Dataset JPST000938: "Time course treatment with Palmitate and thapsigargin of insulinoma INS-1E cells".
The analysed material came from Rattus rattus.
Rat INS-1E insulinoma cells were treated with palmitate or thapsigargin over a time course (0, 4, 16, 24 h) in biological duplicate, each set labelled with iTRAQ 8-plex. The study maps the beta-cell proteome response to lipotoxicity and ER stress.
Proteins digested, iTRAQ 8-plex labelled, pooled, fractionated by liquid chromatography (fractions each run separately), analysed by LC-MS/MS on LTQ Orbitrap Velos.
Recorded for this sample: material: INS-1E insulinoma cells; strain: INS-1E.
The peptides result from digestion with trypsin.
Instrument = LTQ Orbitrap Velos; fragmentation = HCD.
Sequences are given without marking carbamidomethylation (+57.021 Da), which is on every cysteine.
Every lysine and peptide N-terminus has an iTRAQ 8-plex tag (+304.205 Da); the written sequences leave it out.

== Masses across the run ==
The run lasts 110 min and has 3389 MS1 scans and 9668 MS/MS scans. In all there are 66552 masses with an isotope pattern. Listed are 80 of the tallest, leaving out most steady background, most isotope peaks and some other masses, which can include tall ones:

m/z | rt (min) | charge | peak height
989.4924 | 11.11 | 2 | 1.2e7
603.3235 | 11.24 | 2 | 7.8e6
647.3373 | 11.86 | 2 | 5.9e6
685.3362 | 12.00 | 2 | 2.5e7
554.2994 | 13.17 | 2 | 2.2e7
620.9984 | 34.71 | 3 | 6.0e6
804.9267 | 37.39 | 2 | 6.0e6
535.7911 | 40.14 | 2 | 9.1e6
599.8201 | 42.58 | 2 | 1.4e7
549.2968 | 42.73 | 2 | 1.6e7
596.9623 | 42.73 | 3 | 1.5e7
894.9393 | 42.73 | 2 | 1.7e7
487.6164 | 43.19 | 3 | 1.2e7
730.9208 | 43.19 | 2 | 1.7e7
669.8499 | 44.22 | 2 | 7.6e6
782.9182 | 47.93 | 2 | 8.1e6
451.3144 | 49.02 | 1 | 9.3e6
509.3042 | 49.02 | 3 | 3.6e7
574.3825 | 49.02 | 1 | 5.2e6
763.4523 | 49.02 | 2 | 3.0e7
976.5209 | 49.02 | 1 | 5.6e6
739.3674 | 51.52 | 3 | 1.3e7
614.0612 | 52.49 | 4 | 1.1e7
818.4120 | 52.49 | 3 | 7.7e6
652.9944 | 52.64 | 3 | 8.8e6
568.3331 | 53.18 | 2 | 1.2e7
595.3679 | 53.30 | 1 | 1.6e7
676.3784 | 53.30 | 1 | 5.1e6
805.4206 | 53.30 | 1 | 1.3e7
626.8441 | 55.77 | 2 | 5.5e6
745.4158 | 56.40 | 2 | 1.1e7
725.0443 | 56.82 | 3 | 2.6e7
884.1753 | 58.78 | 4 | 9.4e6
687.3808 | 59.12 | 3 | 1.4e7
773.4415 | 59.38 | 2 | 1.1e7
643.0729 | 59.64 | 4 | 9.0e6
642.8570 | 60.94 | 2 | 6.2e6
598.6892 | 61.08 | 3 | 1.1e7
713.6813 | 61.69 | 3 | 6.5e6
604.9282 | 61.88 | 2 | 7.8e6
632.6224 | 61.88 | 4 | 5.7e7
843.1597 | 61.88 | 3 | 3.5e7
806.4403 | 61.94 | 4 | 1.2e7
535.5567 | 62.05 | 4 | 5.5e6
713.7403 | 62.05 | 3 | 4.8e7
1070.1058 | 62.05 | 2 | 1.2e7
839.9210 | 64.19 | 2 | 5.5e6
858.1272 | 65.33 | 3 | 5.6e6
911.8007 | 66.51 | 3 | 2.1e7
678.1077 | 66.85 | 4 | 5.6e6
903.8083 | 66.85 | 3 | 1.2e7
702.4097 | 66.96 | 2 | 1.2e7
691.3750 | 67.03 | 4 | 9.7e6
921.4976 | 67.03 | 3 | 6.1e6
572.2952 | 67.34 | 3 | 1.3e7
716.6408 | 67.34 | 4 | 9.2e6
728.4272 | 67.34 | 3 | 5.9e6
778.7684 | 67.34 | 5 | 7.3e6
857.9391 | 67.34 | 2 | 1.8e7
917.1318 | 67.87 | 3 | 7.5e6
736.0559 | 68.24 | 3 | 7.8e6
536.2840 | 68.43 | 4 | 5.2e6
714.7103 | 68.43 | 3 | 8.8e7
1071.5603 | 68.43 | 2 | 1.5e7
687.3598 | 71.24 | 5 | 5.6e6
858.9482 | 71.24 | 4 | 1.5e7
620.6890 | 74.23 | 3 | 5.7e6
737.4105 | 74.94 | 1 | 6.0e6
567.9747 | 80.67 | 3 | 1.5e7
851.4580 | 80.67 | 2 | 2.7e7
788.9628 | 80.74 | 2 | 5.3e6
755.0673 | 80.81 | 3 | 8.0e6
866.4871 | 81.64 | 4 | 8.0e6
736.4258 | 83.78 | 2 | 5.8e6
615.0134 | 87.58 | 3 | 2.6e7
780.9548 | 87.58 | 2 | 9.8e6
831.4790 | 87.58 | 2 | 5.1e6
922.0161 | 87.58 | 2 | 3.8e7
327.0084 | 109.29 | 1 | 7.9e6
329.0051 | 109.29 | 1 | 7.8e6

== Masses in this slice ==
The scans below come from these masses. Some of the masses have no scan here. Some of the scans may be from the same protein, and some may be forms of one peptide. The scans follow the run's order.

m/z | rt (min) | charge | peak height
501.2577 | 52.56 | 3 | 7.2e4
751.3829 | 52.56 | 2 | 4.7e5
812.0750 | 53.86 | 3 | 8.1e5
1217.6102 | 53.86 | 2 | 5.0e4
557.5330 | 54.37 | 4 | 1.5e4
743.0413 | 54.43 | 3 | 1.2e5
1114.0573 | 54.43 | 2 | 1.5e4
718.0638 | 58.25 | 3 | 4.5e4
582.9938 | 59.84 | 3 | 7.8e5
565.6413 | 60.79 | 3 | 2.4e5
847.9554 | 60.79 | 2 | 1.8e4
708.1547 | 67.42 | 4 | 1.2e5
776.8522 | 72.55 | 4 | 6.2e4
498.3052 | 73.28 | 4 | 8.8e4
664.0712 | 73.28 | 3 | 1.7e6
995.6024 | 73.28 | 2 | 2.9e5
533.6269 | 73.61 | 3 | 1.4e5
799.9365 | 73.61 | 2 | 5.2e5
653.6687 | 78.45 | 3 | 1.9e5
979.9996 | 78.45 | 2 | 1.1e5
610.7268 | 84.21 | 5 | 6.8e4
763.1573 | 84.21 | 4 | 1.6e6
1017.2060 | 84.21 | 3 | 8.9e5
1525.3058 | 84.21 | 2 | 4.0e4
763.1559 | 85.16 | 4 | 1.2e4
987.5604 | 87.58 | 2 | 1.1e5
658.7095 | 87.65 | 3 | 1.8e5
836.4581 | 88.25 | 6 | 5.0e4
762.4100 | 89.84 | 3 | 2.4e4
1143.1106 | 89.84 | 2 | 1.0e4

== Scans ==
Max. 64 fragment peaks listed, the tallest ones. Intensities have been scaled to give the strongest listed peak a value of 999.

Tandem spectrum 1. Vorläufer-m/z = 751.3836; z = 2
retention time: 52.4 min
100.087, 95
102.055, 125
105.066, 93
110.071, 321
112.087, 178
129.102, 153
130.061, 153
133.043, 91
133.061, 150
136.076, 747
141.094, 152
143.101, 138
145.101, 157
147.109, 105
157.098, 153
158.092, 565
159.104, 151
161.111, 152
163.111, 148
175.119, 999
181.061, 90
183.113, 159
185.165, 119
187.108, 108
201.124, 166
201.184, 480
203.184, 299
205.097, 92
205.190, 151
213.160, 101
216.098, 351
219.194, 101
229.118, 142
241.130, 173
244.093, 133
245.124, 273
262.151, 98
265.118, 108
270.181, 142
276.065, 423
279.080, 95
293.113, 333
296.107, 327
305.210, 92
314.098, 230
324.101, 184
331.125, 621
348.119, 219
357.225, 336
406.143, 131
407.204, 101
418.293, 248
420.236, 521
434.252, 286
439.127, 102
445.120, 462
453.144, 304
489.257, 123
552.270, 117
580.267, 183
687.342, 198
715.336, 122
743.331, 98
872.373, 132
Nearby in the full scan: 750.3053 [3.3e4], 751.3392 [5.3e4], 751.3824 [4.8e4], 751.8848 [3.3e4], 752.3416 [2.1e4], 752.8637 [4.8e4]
Possible peptides: {"DCYEVLGVSR": "near certain"}
From: DnaJ homolog subfamily C member 25 (Dnajc25, Q5BJW9, Rattus norvegicus)
Interpreted peaks: 102.06 Imm-E; 112.09 Imm-R-NH3; 133.04 Imm-C(cam); 136.08 Imm-Y; 158.09 y1-NH3; 175.12 y1; 245.12 y2-NH3; 262.15 y2; 270.18 internal VLG; 305.21 cleaved tag; 420.24 b1; 453.14 internal CYE; 552.27 a2; 580.27 b2; 715.34 a3; 743.33 b3; 872.37 b4

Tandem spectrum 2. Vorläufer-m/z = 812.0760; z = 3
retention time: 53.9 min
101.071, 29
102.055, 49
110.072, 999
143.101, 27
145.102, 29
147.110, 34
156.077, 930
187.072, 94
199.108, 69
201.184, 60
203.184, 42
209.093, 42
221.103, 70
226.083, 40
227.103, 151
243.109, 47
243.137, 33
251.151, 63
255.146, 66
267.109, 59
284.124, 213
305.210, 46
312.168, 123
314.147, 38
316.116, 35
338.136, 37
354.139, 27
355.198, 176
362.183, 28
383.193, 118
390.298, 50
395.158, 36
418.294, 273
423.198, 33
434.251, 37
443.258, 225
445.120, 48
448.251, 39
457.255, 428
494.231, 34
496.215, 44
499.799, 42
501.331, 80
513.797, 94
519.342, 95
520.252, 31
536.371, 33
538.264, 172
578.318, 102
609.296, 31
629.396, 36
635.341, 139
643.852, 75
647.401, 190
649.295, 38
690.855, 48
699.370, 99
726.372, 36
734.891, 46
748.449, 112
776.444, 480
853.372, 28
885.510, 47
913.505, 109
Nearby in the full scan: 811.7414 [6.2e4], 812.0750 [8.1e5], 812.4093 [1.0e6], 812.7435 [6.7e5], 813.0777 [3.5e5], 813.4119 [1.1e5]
Possible peptides: {"LTQEHLENQALGEEPEGVH": "near certain"}
From: von Hippel-Lindau disease tumor suppressor (Vhl, Q64259, Rattus norvegicus)
Interpreted peaks: 101.07 Imm-Q; 102.06 Imm-E; 110.07 Imm-H; 156.08 y1; 187.07 internal GE; 199.11 internal EP-CO; 209.09 internal EP-H2O; 227.10 internal EP; 243.11 internal NQ; 243.14 internal LE; 251.15 internal HL; 255.15 y2; 267.11 internal EH; 284.12 internal PEG; 305.21 cleaved tag; 312.17 y3; 314.15 internal NQA; 316.12 internal GEE; 383.19 internal PEGV; 390.30 a1; 418.29 b1; 423.20 y4-H2O; 448.25 b5-H2O++; 457.26 b5++; 494.23 internal HLEN; 496.22 internal TQEH; 501.33 b2-H2O; 513.80 b6++; 519.34 b2; 520.25 y5-H2O; 538.26 y5; 578.32 b7++; 629.40 b3-H2O; 635.34 b8++; 647.40 b3; 649.30 y6-H2O; 690.86 b9-NH3++; 699.37 b9++; 726.37 b10-NH3++; 734.89 b10++; 748.45 a4; 776.44 b4; 853.37 y8; 885.51 a5; 913.51 b5

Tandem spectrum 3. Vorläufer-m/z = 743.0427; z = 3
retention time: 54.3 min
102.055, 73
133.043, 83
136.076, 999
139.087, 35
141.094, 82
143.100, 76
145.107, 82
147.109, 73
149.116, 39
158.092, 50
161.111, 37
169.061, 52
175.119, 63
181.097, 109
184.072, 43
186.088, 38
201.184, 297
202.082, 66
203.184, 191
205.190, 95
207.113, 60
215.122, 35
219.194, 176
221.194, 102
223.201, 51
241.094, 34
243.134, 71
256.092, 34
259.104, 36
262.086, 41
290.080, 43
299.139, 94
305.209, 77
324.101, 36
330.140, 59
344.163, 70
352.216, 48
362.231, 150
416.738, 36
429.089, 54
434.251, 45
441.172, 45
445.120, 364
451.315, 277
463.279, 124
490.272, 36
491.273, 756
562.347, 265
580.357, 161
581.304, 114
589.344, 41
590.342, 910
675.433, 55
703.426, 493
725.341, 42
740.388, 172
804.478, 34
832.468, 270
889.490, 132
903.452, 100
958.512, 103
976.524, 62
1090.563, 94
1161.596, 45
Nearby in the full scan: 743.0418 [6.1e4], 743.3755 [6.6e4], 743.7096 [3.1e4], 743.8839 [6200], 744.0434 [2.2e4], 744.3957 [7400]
Possible peptides: {"GEVLEGSNAYYCEK": "near certain"}
From: ubiquitinyl hydrolase 1 (Usp24, A0A8I6A2B7, Rattus norvegicus)
Interpreted peaks: 102.06 Imm-E; 133.04 Imm-C(cam); 136.08 Imm-Y; 158.09 internal NA-CO; 184.07 internal SN-H2O; 186.09 internal NA; 202.08 internal SN; 241.09 internal GSN-H2O; 243.13 internal LE; 259.10 internal GSN; 262.09 internal CE-CO; 290.08 internal CE; 305.21 cleaved tag; 324.10 internal YC; 330.14 internal GSNA; 362.23 b1; 451.32 y1; 463.28 a2; 491.27 b2; 562.35 a3; 580.36 y2; 590.34 b3; 675.43 a4; 703.43 b4; 740.39 y3; 804.48 a5; 832.47 b5; 889.49 b6; 903.45 y4; 958.51 b7-H2O; 976.52 b7; 1090.56 b8; 1161.60 b9

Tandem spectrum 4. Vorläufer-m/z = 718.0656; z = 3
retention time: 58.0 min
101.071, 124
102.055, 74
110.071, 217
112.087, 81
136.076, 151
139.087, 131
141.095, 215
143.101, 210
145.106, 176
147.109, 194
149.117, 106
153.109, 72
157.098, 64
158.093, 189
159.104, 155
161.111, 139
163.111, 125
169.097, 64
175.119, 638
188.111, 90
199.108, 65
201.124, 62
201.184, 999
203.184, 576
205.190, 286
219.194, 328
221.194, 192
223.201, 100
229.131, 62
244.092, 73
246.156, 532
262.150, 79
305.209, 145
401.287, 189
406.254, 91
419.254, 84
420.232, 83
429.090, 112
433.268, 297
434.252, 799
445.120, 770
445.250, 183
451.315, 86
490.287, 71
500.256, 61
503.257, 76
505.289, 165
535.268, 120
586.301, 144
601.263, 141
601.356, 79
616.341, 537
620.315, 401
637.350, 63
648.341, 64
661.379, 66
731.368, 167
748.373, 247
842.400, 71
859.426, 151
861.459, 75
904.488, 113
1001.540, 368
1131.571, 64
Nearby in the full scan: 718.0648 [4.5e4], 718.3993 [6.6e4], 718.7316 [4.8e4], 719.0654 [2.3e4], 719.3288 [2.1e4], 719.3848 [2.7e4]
Possible peptides: {"EADQLKQDLQEAR": "near certain"}
From: Merlin (Nf2, Q63648, Rattus norvegicus)
Interpreted peaks: 101.07 Imm-Q; 102.06 Imm-E; 112.09 Imm-R-NH3; 158.09 y1-NH3; 175.12 y1; 229.13 y2-NH3; 246.16 y2; 305.21 cleaved tag; 406.25 a1; 434.25 b1; 503.26 y4; 505.29 b2; 616.34 y5; 620.32 b3; 731.37 y6; 748.37 b4; 842.40 y7-NH3; 859.43 y7; 861.46 b5

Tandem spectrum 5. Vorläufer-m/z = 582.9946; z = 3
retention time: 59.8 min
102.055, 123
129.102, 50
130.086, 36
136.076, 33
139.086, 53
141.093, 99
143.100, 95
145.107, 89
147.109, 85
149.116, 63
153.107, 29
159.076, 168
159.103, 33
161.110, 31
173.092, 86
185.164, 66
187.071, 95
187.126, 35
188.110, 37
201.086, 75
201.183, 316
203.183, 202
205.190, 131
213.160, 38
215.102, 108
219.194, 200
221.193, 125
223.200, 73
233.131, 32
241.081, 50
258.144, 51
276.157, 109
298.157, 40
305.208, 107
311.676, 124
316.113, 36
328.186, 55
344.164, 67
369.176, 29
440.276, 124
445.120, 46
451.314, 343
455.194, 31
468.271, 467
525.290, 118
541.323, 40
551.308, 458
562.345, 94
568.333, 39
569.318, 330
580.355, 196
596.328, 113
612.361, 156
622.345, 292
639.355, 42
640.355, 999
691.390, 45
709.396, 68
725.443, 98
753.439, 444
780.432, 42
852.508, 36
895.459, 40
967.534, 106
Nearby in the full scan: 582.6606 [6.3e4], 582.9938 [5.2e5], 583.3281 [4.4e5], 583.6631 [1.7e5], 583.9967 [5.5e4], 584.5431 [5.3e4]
Possible peptides: {"YTALVDAEEK": "near certain"}
From: ATP synthase peripheral stalk subunit d, mitochondrial (Atp5pd, P31399, Rattus norvegicus)
Interpreted peaks: 102.06 Imm-E; 136.08 Imm-Y; 159.08 internal DA-CO; 173.09 internal TA; 185.16 internal LV-CO; 187.07 internal DA; 201.09 internal AE; 213.16 internal LV; 215.10 internal VD; 305.21 cleaved tag; 316.11 internal DAE; 328.19 internal LVD; 440.28 a1; 451.31 y1; 468.27 b1; 541.32 a2; 551.31 b2-H2O; 562.35 y2-H2O; 569.32 b2; 580.36 y2; 612.36 a3; 622.35 b3-H2O; 640.36 b3; 691.39 y3-H2O; 709.40 y3; 725.44 a4; 753.44 b4; 780.43 y4; 852.51 b5; 895.46 y5; 967.53 b6

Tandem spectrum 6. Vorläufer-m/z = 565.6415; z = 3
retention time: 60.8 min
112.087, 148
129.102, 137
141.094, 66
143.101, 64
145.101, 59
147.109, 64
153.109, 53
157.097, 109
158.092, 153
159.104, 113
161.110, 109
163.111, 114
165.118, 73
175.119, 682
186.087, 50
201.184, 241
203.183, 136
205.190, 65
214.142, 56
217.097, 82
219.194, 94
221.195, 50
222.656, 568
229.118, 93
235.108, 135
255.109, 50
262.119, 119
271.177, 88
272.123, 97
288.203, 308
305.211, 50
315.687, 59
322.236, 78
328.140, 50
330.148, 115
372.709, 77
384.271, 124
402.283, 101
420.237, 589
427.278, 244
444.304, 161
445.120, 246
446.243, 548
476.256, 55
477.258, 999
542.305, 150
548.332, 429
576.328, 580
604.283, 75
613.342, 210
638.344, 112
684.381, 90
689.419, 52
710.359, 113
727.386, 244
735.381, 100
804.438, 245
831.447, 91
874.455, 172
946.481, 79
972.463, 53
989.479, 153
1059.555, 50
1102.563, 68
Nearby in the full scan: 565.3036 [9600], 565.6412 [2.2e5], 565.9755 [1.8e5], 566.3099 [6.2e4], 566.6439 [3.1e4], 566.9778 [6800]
Possible peptides: {"DGVLDFNADRLR": "near certain"}
From: Centrosomal protein of 78 kDa (Cep78, F1LP29, Rattus norvegicus)
Interpreted peaks: 112.09 Imm-R-NH3; 129.10 internal GV-CO; 157.10 internal GV; 158.09 y1-NH3; 175.12 y1; 186.09 internal NA; 214.14 y3-NH3++; 222.66 y3++; 229.12 internal LD; 262.12 internal FN; 271.18 y2-NH3; 288.20 y2; 305.21 cleaved tag; 315.69 y5++; 372.71 y6++; 420.24 b1; 427.28 y3-NH3; 444.30 y3; 446.24 y7++; 477.26 b2; 542.31 y4-NH3; 548.33 a3; 576.33 b3; 613.34 y5-NH3; 638.34 y11++; 689.42 b4; 727.39 y6-NH3; 804.44 b5; 874.46 y7-NH3; 989.48 y8-NH3; 1102.56 y9-NH3

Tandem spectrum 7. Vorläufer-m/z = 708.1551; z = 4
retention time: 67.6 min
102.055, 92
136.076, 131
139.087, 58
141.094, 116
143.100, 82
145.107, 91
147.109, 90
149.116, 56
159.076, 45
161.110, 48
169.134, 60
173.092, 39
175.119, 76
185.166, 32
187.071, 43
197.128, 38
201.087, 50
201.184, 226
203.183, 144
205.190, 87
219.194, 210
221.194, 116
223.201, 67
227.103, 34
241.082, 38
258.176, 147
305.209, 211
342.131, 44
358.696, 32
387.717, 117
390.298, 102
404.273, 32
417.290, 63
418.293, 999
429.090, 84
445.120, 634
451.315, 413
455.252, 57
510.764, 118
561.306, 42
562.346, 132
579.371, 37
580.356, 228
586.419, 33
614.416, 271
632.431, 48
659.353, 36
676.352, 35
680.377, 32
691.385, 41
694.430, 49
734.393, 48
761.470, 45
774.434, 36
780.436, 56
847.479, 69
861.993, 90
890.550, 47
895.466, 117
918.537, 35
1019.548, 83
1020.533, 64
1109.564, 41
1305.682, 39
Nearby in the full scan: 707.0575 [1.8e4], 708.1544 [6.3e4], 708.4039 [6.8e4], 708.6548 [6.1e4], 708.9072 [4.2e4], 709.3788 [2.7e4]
Relative to scan 5, the neutral mass is about 1082.63 Da heavier. Recurring here: that scan's y1, y2, y4 and y5.
Possible peptides: {"IPVPEDKYTALVDAEEK": "near certain"}
From: ATP synthase peripheral stalk subunit d, mitochondrial (Atp5pd, P31399, Rattus norvegicus)
Interpreted peaks: 102.06 Imm-E; 136.08 Imm-Y; 305.21 cleaved tag; 342.13 internal PED; 390.30 a1; 418.29 b1; 451.32 y1; 562.35 y2-H2O; 580.36 y2; 586.42 a3; 614.42 b3; 691.39 y3-H2O; 774.43 internal PEDK; 780.44 y4; 861.99 b10++; 895.47 y5; 918.54 b11++

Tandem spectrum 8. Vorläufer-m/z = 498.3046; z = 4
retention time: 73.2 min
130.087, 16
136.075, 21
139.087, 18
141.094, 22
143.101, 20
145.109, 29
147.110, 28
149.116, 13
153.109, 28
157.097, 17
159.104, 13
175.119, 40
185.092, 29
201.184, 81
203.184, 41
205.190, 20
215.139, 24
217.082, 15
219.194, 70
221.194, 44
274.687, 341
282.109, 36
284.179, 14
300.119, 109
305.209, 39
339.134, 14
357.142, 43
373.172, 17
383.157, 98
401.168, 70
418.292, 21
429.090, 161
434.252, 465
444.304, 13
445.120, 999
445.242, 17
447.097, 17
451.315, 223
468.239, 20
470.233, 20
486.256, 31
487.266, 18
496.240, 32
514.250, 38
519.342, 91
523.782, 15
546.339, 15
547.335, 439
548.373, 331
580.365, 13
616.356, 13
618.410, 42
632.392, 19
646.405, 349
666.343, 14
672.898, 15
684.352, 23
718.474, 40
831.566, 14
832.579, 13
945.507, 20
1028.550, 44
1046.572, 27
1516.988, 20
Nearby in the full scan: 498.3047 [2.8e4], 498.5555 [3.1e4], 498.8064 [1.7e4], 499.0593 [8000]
Possible peptides: {"ELVPSDTLLGLPK": "near certain"}
From: Rho guanine nucleotide exchange factor 1 (Arhgef1, Q9Z1I6, Rattus norvegicus)
Interpreted peaks: 157.10 internal PS-CO; 185.09 internal PS; 215.14 internal TL; 217.08 internal DT; 274.69 y2++; 282.11 internal PSD-H2O; 300.12 internal PSD; 305.21 cleaved tag; 401.17 internal PSDT; 434.25 b1; 451.32 y1; 514.25 internal PSDTL; 519.34 a2; 547.34 b2; 548.37 y2; 618.41 a3; 646.41 b3; 672.90 y10++; 718.47 y4; 831.57 y5; 832.58 y5 13C; 945.51 b6; 1028.55 b7-H2O; 1046.57 b7

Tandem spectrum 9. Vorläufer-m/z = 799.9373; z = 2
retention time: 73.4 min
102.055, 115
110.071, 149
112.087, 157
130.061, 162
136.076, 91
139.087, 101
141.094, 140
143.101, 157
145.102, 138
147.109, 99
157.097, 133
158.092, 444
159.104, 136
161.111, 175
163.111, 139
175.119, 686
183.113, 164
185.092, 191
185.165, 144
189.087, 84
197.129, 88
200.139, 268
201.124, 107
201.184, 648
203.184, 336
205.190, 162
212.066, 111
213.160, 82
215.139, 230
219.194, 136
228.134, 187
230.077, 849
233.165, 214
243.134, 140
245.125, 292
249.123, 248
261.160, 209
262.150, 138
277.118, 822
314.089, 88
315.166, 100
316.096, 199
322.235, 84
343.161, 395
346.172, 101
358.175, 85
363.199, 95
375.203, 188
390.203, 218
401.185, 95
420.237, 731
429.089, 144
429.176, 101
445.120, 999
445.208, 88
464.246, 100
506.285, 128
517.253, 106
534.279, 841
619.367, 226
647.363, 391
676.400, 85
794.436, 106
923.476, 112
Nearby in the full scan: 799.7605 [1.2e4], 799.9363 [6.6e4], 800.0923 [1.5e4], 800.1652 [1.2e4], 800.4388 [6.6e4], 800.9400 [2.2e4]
Possible peptides: {"DNLFEIVTTSR": "near certain"}
From: Pleckstrin homology domain containing A1 (Plekha1, A0A8I5ZUX8, Rattus norvegicus)
Interpreted peaks: 102.06 Imm-E; 112.09 Imm-R-NH3; 158.09 y1-NH3; 175.12 y1; 245.13 y2-NH3; 262.15 y2; 346.17 y3-NH3; 363.20 y3; 375.20 internal NLF; 390.20 internal LFE; 420.24 b1; 464.25 y4; 506.29 a2; 517.25 b2-NH3; 534.28 b2; 619.37 a3; 647.36 b3; 676.40 y6; 794.44 b4; 923.48 b5

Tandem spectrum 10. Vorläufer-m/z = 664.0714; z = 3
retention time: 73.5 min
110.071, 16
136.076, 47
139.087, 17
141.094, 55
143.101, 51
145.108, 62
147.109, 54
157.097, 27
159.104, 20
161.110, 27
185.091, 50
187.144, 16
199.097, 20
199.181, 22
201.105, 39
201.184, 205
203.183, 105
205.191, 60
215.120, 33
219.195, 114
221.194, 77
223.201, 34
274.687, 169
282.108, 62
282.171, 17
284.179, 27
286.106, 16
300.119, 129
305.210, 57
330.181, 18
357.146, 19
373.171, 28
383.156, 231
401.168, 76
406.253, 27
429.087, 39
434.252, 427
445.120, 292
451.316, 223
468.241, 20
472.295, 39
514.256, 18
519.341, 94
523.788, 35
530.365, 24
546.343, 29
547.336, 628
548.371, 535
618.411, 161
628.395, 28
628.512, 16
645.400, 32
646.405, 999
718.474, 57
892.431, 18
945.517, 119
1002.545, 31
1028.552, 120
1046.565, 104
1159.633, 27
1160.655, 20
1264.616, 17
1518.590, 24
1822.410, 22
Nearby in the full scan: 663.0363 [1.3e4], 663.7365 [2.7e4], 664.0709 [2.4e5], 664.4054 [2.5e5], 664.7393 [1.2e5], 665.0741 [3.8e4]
Same neutral mass as scan 8, at another charge and at about the same time. Recurring here: that scan's b2, b3, b6, b7, y1, y2, y2++ and y4.
Possible peptides: {"ELVPSDTLLGLPK": "near certain"}
From: Rho guanine nucleotide exchange factor 1 (Arhgef1, Q9Z1I6, Rattus norvegicus)
Interpreted peaks: 157.10 internal PS-CO; 185.09 internal PS; 274.69 y2++; 282.11 internal PSD-H2O; 300.12 internal PSD; 305.21 cleaved tag; 401.17 internal PSDT; 406.25 a1; 434.25 b1; 451.32 y1; 514.26 internal PSDTL; 519.34 a2; 530.37 y2-H2O; 547.34 b2; 548.37 y2; 618.41 a3; 628.40 b3-H2O; 646.41 b3; 718.47 y4; 945.52 b6; 1028.55 b7-H2O; 1046.57 b7; 1159.63 b8; 1160.66 b8 13C

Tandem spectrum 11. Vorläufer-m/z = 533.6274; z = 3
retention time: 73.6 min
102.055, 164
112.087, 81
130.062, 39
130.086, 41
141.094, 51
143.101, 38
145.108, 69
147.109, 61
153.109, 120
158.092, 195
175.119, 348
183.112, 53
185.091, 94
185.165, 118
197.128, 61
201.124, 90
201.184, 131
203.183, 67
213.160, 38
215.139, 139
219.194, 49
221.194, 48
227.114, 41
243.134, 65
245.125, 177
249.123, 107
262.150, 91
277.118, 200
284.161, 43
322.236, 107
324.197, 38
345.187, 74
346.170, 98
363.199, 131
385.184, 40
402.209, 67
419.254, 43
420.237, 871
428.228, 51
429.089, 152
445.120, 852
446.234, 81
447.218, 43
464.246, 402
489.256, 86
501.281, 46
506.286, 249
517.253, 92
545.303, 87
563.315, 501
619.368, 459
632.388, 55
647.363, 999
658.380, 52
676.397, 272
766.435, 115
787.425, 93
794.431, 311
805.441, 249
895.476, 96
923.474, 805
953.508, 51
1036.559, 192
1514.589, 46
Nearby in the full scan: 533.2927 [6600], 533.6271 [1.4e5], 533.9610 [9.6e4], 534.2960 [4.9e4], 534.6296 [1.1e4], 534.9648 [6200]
The same neutral mass as scan 9, in a different charge state and at about the same time. Recurring here: scan 9's b3, b4, b5, y1, y2, y3, y4 and y6.
Possible peptides: {"DNLFEIVTTSR": "near certain"}
From: Pleckstrin homology domain containing A1 (Plekha1, A0A8I5ZUX8, Rattus norvegicus)
Interpreted peaks: 102.06 Imm-E; 112.09 Imm-R-NH3; 158.09 y1-NH3; 175.12 y1; 183.11 internal VT-H2O; 185.17 internal IV-CO; 201.12 internal VT; 213.16 internal IV; 215.14 internal EI-CO; 243.13 internal EI; 245.13 y2-NH3; 249.12 internal FE-CO; 262.15 y2; 277.12 internal FE; 345.19 y3-H2O; 346.17 y3-NH3; 363.20 y3; 420.24 b1; 446.23 y4-H2O; 447.22 y4-NH3; 464.25 y4; 506.29 a2; 517.25 b2-NH3; 545.30 y5-H2O; 563.32 y5; 619.37 a3; 647.36 b3; 658.38 y6-H2O; 676.40 y6; 766.44 a4; 787.43 y7-H2O; 794.43 b4; 805.44 y7; 895.48 a5; 923.47 b5; 1036.56 b6

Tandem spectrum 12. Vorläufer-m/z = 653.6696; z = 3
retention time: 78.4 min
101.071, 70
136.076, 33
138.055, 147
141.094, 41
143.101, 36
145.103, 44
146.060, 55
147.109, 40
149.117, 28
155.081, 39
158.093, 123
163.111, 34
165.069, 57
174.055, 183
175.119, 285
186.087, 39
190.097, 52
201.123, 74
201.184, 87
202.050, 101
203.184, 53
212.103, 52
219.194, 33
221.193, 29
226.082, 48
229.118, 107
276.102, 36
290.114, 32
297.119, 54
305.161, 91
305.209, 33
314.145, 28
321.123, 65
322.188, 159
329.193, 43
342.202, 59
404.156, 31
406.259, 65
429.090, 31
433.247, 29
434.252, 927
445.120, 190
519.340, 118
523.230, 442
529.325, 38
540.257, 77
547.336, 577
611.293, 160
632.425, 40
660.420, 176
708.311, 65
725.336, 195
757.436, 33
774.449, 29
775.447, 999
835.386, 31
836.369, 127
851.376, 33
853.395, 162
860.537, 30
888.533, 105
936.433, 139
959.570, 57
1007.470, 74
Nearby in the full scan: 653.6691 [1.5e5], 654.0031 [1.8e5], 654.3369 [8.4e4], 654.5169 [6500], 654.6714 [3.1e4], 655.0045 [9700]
Possible peptides: {"ELLDLAM(ox)QNAW(diox)FR": "very likely"}
From: ATP-dependent RNA helicase DDX42 (Ddx42, A0A8I5ZLP6, Rattus norvegicus)
Interpreted peaks: 101.07 Imm-Q; 158.09 y1-NH3; 175.12 y1; 186.09 internal NA; 201.12 internal LD-CO; 229.12 internal LD; 276.10 internal M(ox)Q; 290.11 internal AW(diox); 305.16 y2-NH3; 305.21 cleaved tag; 314.15 internal QNA; 322.19 y2; 342.20 internal LLD; 404.16 internal NAW(diox); 406.26 a1; 434.25 b1; 519.34 a2; 523.23 y3-NH3; 529.33 b2-H2O; 540.26 y3; 547.34 b2; 611.29 y4; 632.43 a3; 660.42 b3; 708.31 y5-NH3; 725.34 y5; 757.44 b4-H2O; 775.45 b4; 836.37 y6-NH3; 853.40 y6; 860.54 a5; 888.53 b5; 936.43 y7-CH4SO; 959.57 b6; 1007.47 y8-CH4SO

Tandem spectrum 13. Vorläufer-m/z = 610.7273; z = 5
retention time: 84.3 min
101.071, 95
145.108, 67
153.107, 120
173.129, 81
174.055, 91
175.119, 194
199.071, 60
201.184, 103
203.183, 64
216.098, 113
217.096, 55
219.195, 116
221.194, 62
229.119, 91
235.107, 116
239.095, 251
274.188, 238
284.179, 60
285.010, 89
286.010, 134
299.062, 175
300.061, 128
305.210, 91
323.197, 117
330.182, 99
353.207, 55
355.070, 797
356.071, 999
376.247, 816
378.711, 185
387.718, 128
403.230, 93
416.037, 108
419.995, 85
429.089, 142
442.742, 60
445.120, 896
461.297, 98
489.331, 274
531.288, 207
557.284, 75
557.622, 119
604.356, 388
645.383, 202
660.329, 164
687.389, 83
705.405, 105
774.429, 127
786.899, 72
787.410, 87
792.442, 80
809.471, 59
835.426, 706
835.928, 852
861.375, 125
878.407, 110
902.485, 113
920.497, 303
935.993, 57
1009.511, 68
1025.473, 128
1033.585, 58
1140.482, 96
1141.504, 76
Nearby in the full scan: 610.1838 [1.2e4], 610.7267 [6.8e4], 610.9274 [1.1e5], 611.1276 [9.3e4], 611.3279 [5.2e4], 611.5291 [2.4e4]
Possible peptides: {"AIDTSQLFSIPKDFW(diox)EQEVR": "very likely"}
From: Phosphoenolpyruvate carboxykinase [GTP], mitochondrial (Pck2, F1LQJ7, Rattus norvegicus)
Interpreted peaks: 101.07 Imm-Q; 175.12 y1; 274.19 y2; 305.21 cleaved tag; 376.25 b1; 403.23 y3; 489.33 b2; 531.29 y4; 557.28 y10+++; 557.62 y10+++ 13C; 604.36 b3; 645.38 internal PKD; 660.33 y5; 687.39 b4-H2O; 705.41 b4; 774.43 b5-H2O; 786.90 y9++; 787.41 y9++ 13C; 792.44 b5; 835.43 y10++; 835.93 y10++ 13C; 861.38 y6-NH3; 878.41 y6; 902.49 b6-H2O; 920.50 b6; 1025.47 y7; 1033.59 b7; 1140.48 y8; 1141.50 y8 13C

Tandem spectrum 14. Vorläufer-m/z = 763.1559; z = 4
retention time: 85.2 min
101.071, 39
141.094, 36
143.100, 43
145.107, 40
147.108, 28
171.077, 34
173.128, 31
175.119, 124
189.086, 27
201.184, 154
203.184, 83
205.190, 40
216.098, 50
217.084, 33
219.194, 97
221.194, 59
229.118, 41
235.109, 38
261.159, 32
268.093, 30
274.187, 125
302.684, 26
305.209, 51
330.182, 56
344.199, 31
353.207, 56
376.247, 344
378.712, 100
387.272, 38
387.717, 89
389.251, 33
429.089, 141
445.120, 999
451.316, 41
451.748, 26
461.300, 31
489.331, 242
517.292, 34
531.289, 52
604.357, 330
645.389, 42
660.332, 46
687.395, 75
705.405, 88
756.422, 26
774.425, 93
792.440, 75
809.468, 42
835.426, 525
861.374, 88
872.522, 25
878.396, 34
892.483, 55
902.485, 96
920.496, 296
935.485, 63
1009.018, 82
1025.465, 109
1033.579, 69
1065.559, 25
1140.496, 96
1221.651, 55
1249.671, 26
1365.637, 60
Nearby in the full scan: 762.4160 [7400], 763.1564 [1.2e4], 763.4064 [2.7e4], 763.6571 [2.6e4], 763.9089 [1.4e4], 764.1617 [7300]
The same neutral mass as scan 13, at another charge. Shared peaks include that scan's y1, y2, y4, y5, y6, y7, y8 and y10++.
Possible peptides: {"AIDTSQLFSIPKDFW(diox)EQEVR": "very likely"}
From: Phosphoenolpyruvate carboxykinase [GTP], mitochondrial (Pck2, F1LQJ7, Rattus norvegicus)
Interpreted peaks: 101.07 Imm-Q; 171.08 internal TS-H2O; 175.12 y1; 189.09 internal TS; 216.10 internal SQ; 217.08 internal DT; 229.12 internal ID; 235.11 internal FS; 261.16 internal LF; 274.19 y2; 305.21 cleaved tag; 376.25 b1; 489.33 b2; 531.29 y4; 604.36 b3; 645.39 internal PKD; 660.33 y5; 687.40 b4-H2O; 705.41 b4; 774.43 b5-H2O; 792.44 b5; 835.43 y10++; 861.37 y6-NH3; 878.40 y6; 902.49 b6-H2O; 920.50 b6; 935.49 y12++; 1009.02 y13++; 1025.47 y7; 1033.58 b7; 1065.56 y14++; 1140.50 y8; 1249.67 b9-H2O

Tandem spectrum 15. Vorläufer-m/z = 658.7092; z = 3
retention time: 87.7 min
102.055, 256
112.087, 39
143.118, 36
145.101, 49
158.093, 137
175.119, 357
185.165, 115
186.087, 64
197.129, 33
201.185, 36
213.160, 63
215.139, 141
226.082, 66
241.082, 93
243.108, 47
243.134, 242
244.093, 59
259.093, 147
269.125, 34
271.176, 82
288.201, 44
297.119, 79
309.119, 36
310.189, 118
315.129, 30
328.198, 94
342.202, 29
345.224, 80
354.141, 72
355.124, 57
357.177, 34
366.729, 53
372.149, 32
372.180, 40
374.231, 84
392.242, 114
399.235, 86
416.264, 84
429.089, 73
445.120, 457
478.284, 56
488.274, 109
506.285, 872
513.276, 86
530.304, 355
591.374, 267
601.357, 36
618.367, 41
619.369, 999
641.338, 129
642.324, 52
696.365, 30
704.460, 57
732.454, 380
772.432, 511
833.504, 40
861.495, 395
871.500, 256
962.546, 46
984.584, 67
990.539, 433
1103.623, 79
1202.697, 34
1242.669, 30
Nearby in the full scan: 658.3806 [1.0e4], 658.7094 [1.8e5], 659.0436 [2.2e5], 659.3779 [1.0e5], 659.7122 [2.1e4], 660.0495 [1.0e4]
Possible peptides: {"SNLLEELVLENAGLR": "near certain"}
From: Capping protein regulator and myosin 1 linker 1 (Carmil1, A0A8I6A2B1, Rattus norvegicus)
Interpreted peaks: 102.06 Imm-E; 112.09 Imm-R-NH3; 158.09 y1-NH3; 175.12 y1; 185.17 internal LV-CO; 186.09 internal NA; 213.16 internal LV; 215.14 internal LE-CO; 226.08 internal EN-H2O; 241.08 internal EE-H2O; 243.11 internal NAG; 243.13 internal LE; 244.09 internal EN; 259.09 internal EE; 271.18 y2-NH3; 288.20 y2; 297.12 internal ENA-H2O; 315.13 internal ENA; 328.20 y3-NH3; 342.20 internal ELV; 345.22 y3; 357.18 internal LEN; 372.15 internal ENAG; 372.18 internal LEE; 392.24 b1; 399.24 y4-NH3; 416.26 y4; 488.27 b2-H2O; 506.29 b2; 513.28 y5-NH3; 530.30 y5; 591.37 a3; 601.36 b3-H2O; 619.37 b3; 641.34 y6-H2O; 642.32 y6-NH3; 704.46 a4; 732.45 b4; 772.43 y7; 833.50 a5; 861.50 b5; 871.50 y8; 962.55 a6; 984.58 y9; 990.54 b6; 1103.62 b7; 1202.70 b8; 1242.67 y11

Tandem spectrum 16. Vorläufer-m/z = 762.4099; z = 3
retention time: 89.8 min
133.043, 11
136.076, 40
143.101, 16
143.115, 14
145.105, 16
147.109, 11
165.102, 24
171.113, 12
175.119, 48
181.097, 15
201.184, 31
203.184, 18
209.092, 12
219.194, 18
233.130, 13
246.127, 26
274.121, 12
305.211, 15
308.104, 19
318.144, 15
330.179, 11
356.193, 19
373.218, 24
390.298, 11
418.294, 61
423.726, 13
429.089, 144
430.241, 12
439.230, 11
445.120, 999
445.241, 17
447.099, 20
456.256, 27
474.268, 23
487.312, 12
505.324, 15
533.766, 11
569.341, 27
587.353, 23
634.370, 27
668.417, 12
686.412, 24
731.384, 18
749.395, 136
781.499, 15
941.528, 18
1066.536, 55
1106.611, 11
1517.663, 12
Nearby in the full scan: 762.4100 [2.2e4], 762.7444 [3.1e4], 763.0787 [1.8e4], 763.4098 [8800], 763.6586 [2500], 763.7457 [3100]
Possible peptides: {"LSEDPYGIFCLVLTPTR": "near certain"}
From: Probable ATP-dependent RNA helicase DDX49 (rCG_38846, A6KA65, Rattus norvegicus)
Interpreted peaks: 133.04 Imm-C(cam); 136.08 Imm-Y; 175.12 y1; 305.21 cleaved tag; 318.14 internal PYG; 356.19 y3-NH3; 373.22 y3; 390.30 a1; 418.29 b1; 456.26 y4-H2O; 474.27 y4; 487.31 b2-H2O; 505.32 b2; 569.34 y5-H2O; 587.35 y5; 634.37 b3; 668.42 y6-H2O; 686.41 y6; 731.38 b4-H2O; 749.40 b4; 781.50 y7-H2O; 941.53 y8-H2O; 1066.54 b7; 1106.61 y9

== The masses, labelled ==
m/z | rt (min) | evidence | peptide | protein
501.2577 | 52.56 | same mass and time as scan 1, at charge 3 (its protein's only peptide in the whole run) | DCYEVLGVSR | Dnajc25 (rests on one peptide)
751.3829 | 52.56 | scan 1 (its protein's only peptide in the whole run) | DCYEVLGVSR | Dnajc25 (rests on one peptide)
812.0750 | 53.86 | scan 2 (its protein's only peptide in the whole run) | LTQEHLENQALGEEPEGVH | Vhl (rests on one peptide)
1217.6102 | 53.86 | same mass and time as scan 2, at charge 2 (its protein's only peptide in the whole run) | LTQEHLENQALGEEPEGVH | Vhl (rests on one peptide)
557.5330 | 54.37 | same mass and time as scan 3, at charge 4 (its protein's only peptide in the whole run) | GEVLEGSNAYYCEK | Usp24 (rests on one peptide)
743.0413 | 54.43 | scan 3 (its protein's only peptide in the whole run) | GEVLEGSNAYYCEK | Usp24 (rests on one peptide)
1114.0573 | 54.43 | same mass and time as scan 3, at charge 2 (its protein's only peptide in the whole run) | GEVLEGSNAYYCEK | Usp24 (rests on one peptide)
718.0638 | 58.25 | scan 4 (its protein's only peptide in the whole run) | EADQLKQDLQEAR | Nf2 (rests on one peptide)
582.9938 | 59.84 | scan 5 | YTALVDAEEK | Atp5pd
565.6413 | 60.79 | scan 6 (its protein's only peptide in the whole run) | DGVLDFNADRLR | Cep78 (rests on one peptide)
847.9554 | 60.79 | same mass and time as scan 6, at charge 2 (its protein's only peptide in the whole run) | DGVLDFNADRLR | Cep78 (rests on one peptide)
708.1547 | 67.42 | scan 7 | IPVPEDKYTALVDAEEK | Atp5pd
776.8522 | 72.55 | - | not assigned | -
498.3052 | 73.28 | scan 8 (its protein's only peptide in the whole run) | ELVPSDTLLGLPK | Arhgef1 (rests on one peptide)
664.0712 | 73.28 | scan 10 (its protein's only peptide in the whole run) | ELVPSDTLLGLPK | Arhgef1 (rests on one peptide)
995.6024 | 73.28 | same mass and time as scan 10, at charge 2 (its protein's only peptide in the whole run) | ELVPSDTLLGLPK | Arhgef1 (rests on one peptide)
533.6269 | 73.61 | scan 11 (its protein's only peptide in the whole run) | DNLFEIVTTSR | Plekha1 (rests on one peptide)
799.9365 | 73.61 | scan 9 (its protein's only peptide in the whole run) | DNLFEIVTTSR | Plekha1 (rests on one peptide)
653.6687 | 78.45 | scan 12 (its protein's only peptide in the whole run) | ELLDLAM(ox)QNAW(diox)FR | Ddx42 (rests on one peptide)
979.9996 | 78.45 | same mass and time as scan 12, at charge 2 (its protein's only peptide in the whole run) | ELLDLAM(ox)QNAW(diox)FR | Ddx42 (rests on one peptide)
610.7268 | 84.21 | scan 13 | AIDTSQLFSIPKDFW(diox)EQEVR | Pck2
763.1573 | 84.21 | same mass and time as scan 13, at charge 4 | AIDTSQLFSIPKDFW(diox)EQEVR | Pck2
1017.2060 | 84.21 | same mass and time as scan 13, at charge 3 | AIDTSQLFSIPKDFW(diox)EQEVR | Pck2
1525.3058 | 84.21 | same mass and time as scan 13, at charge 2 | AIDTSQLFSIPKDFW(diox)EQEVR | Pck2
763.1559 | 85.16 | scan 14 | AIDTSQLFSIPKDFW(diox)EQEVR | Pck2
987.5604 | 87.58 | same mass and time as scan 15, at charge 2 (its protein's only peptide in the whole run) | SNLLEELVLENAGLR | Carmil1 (rests on one peptide)
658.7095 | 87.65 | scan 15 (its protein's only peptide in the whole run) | SNLLEELVLENAGLR | Carmil1 (rests on one peptide)
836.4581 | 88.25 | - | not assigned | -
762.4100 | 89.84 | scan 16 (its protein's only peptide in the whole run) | LSEDPYGIFCLVLTPTR | Probable ATP-dependent RNA helicase DDX49 (A6KA65) (rests on one peptide)
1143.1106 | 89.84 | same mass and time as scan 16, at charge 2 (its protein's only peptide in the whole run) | LSEDPYGIFCLVLTPTR | Probable ATP-dependent RNA helicase DDX49 (A6KA65) (rests on one peptide)

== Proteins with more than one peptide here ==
- Scans 5 and 7: 2 peptides of ATP synthase peripheral stalk subunit d, mitochondrial (Atp5pd, P31399, Rattus norvegicus). These scans cover residues 79-95 of its 161 residues.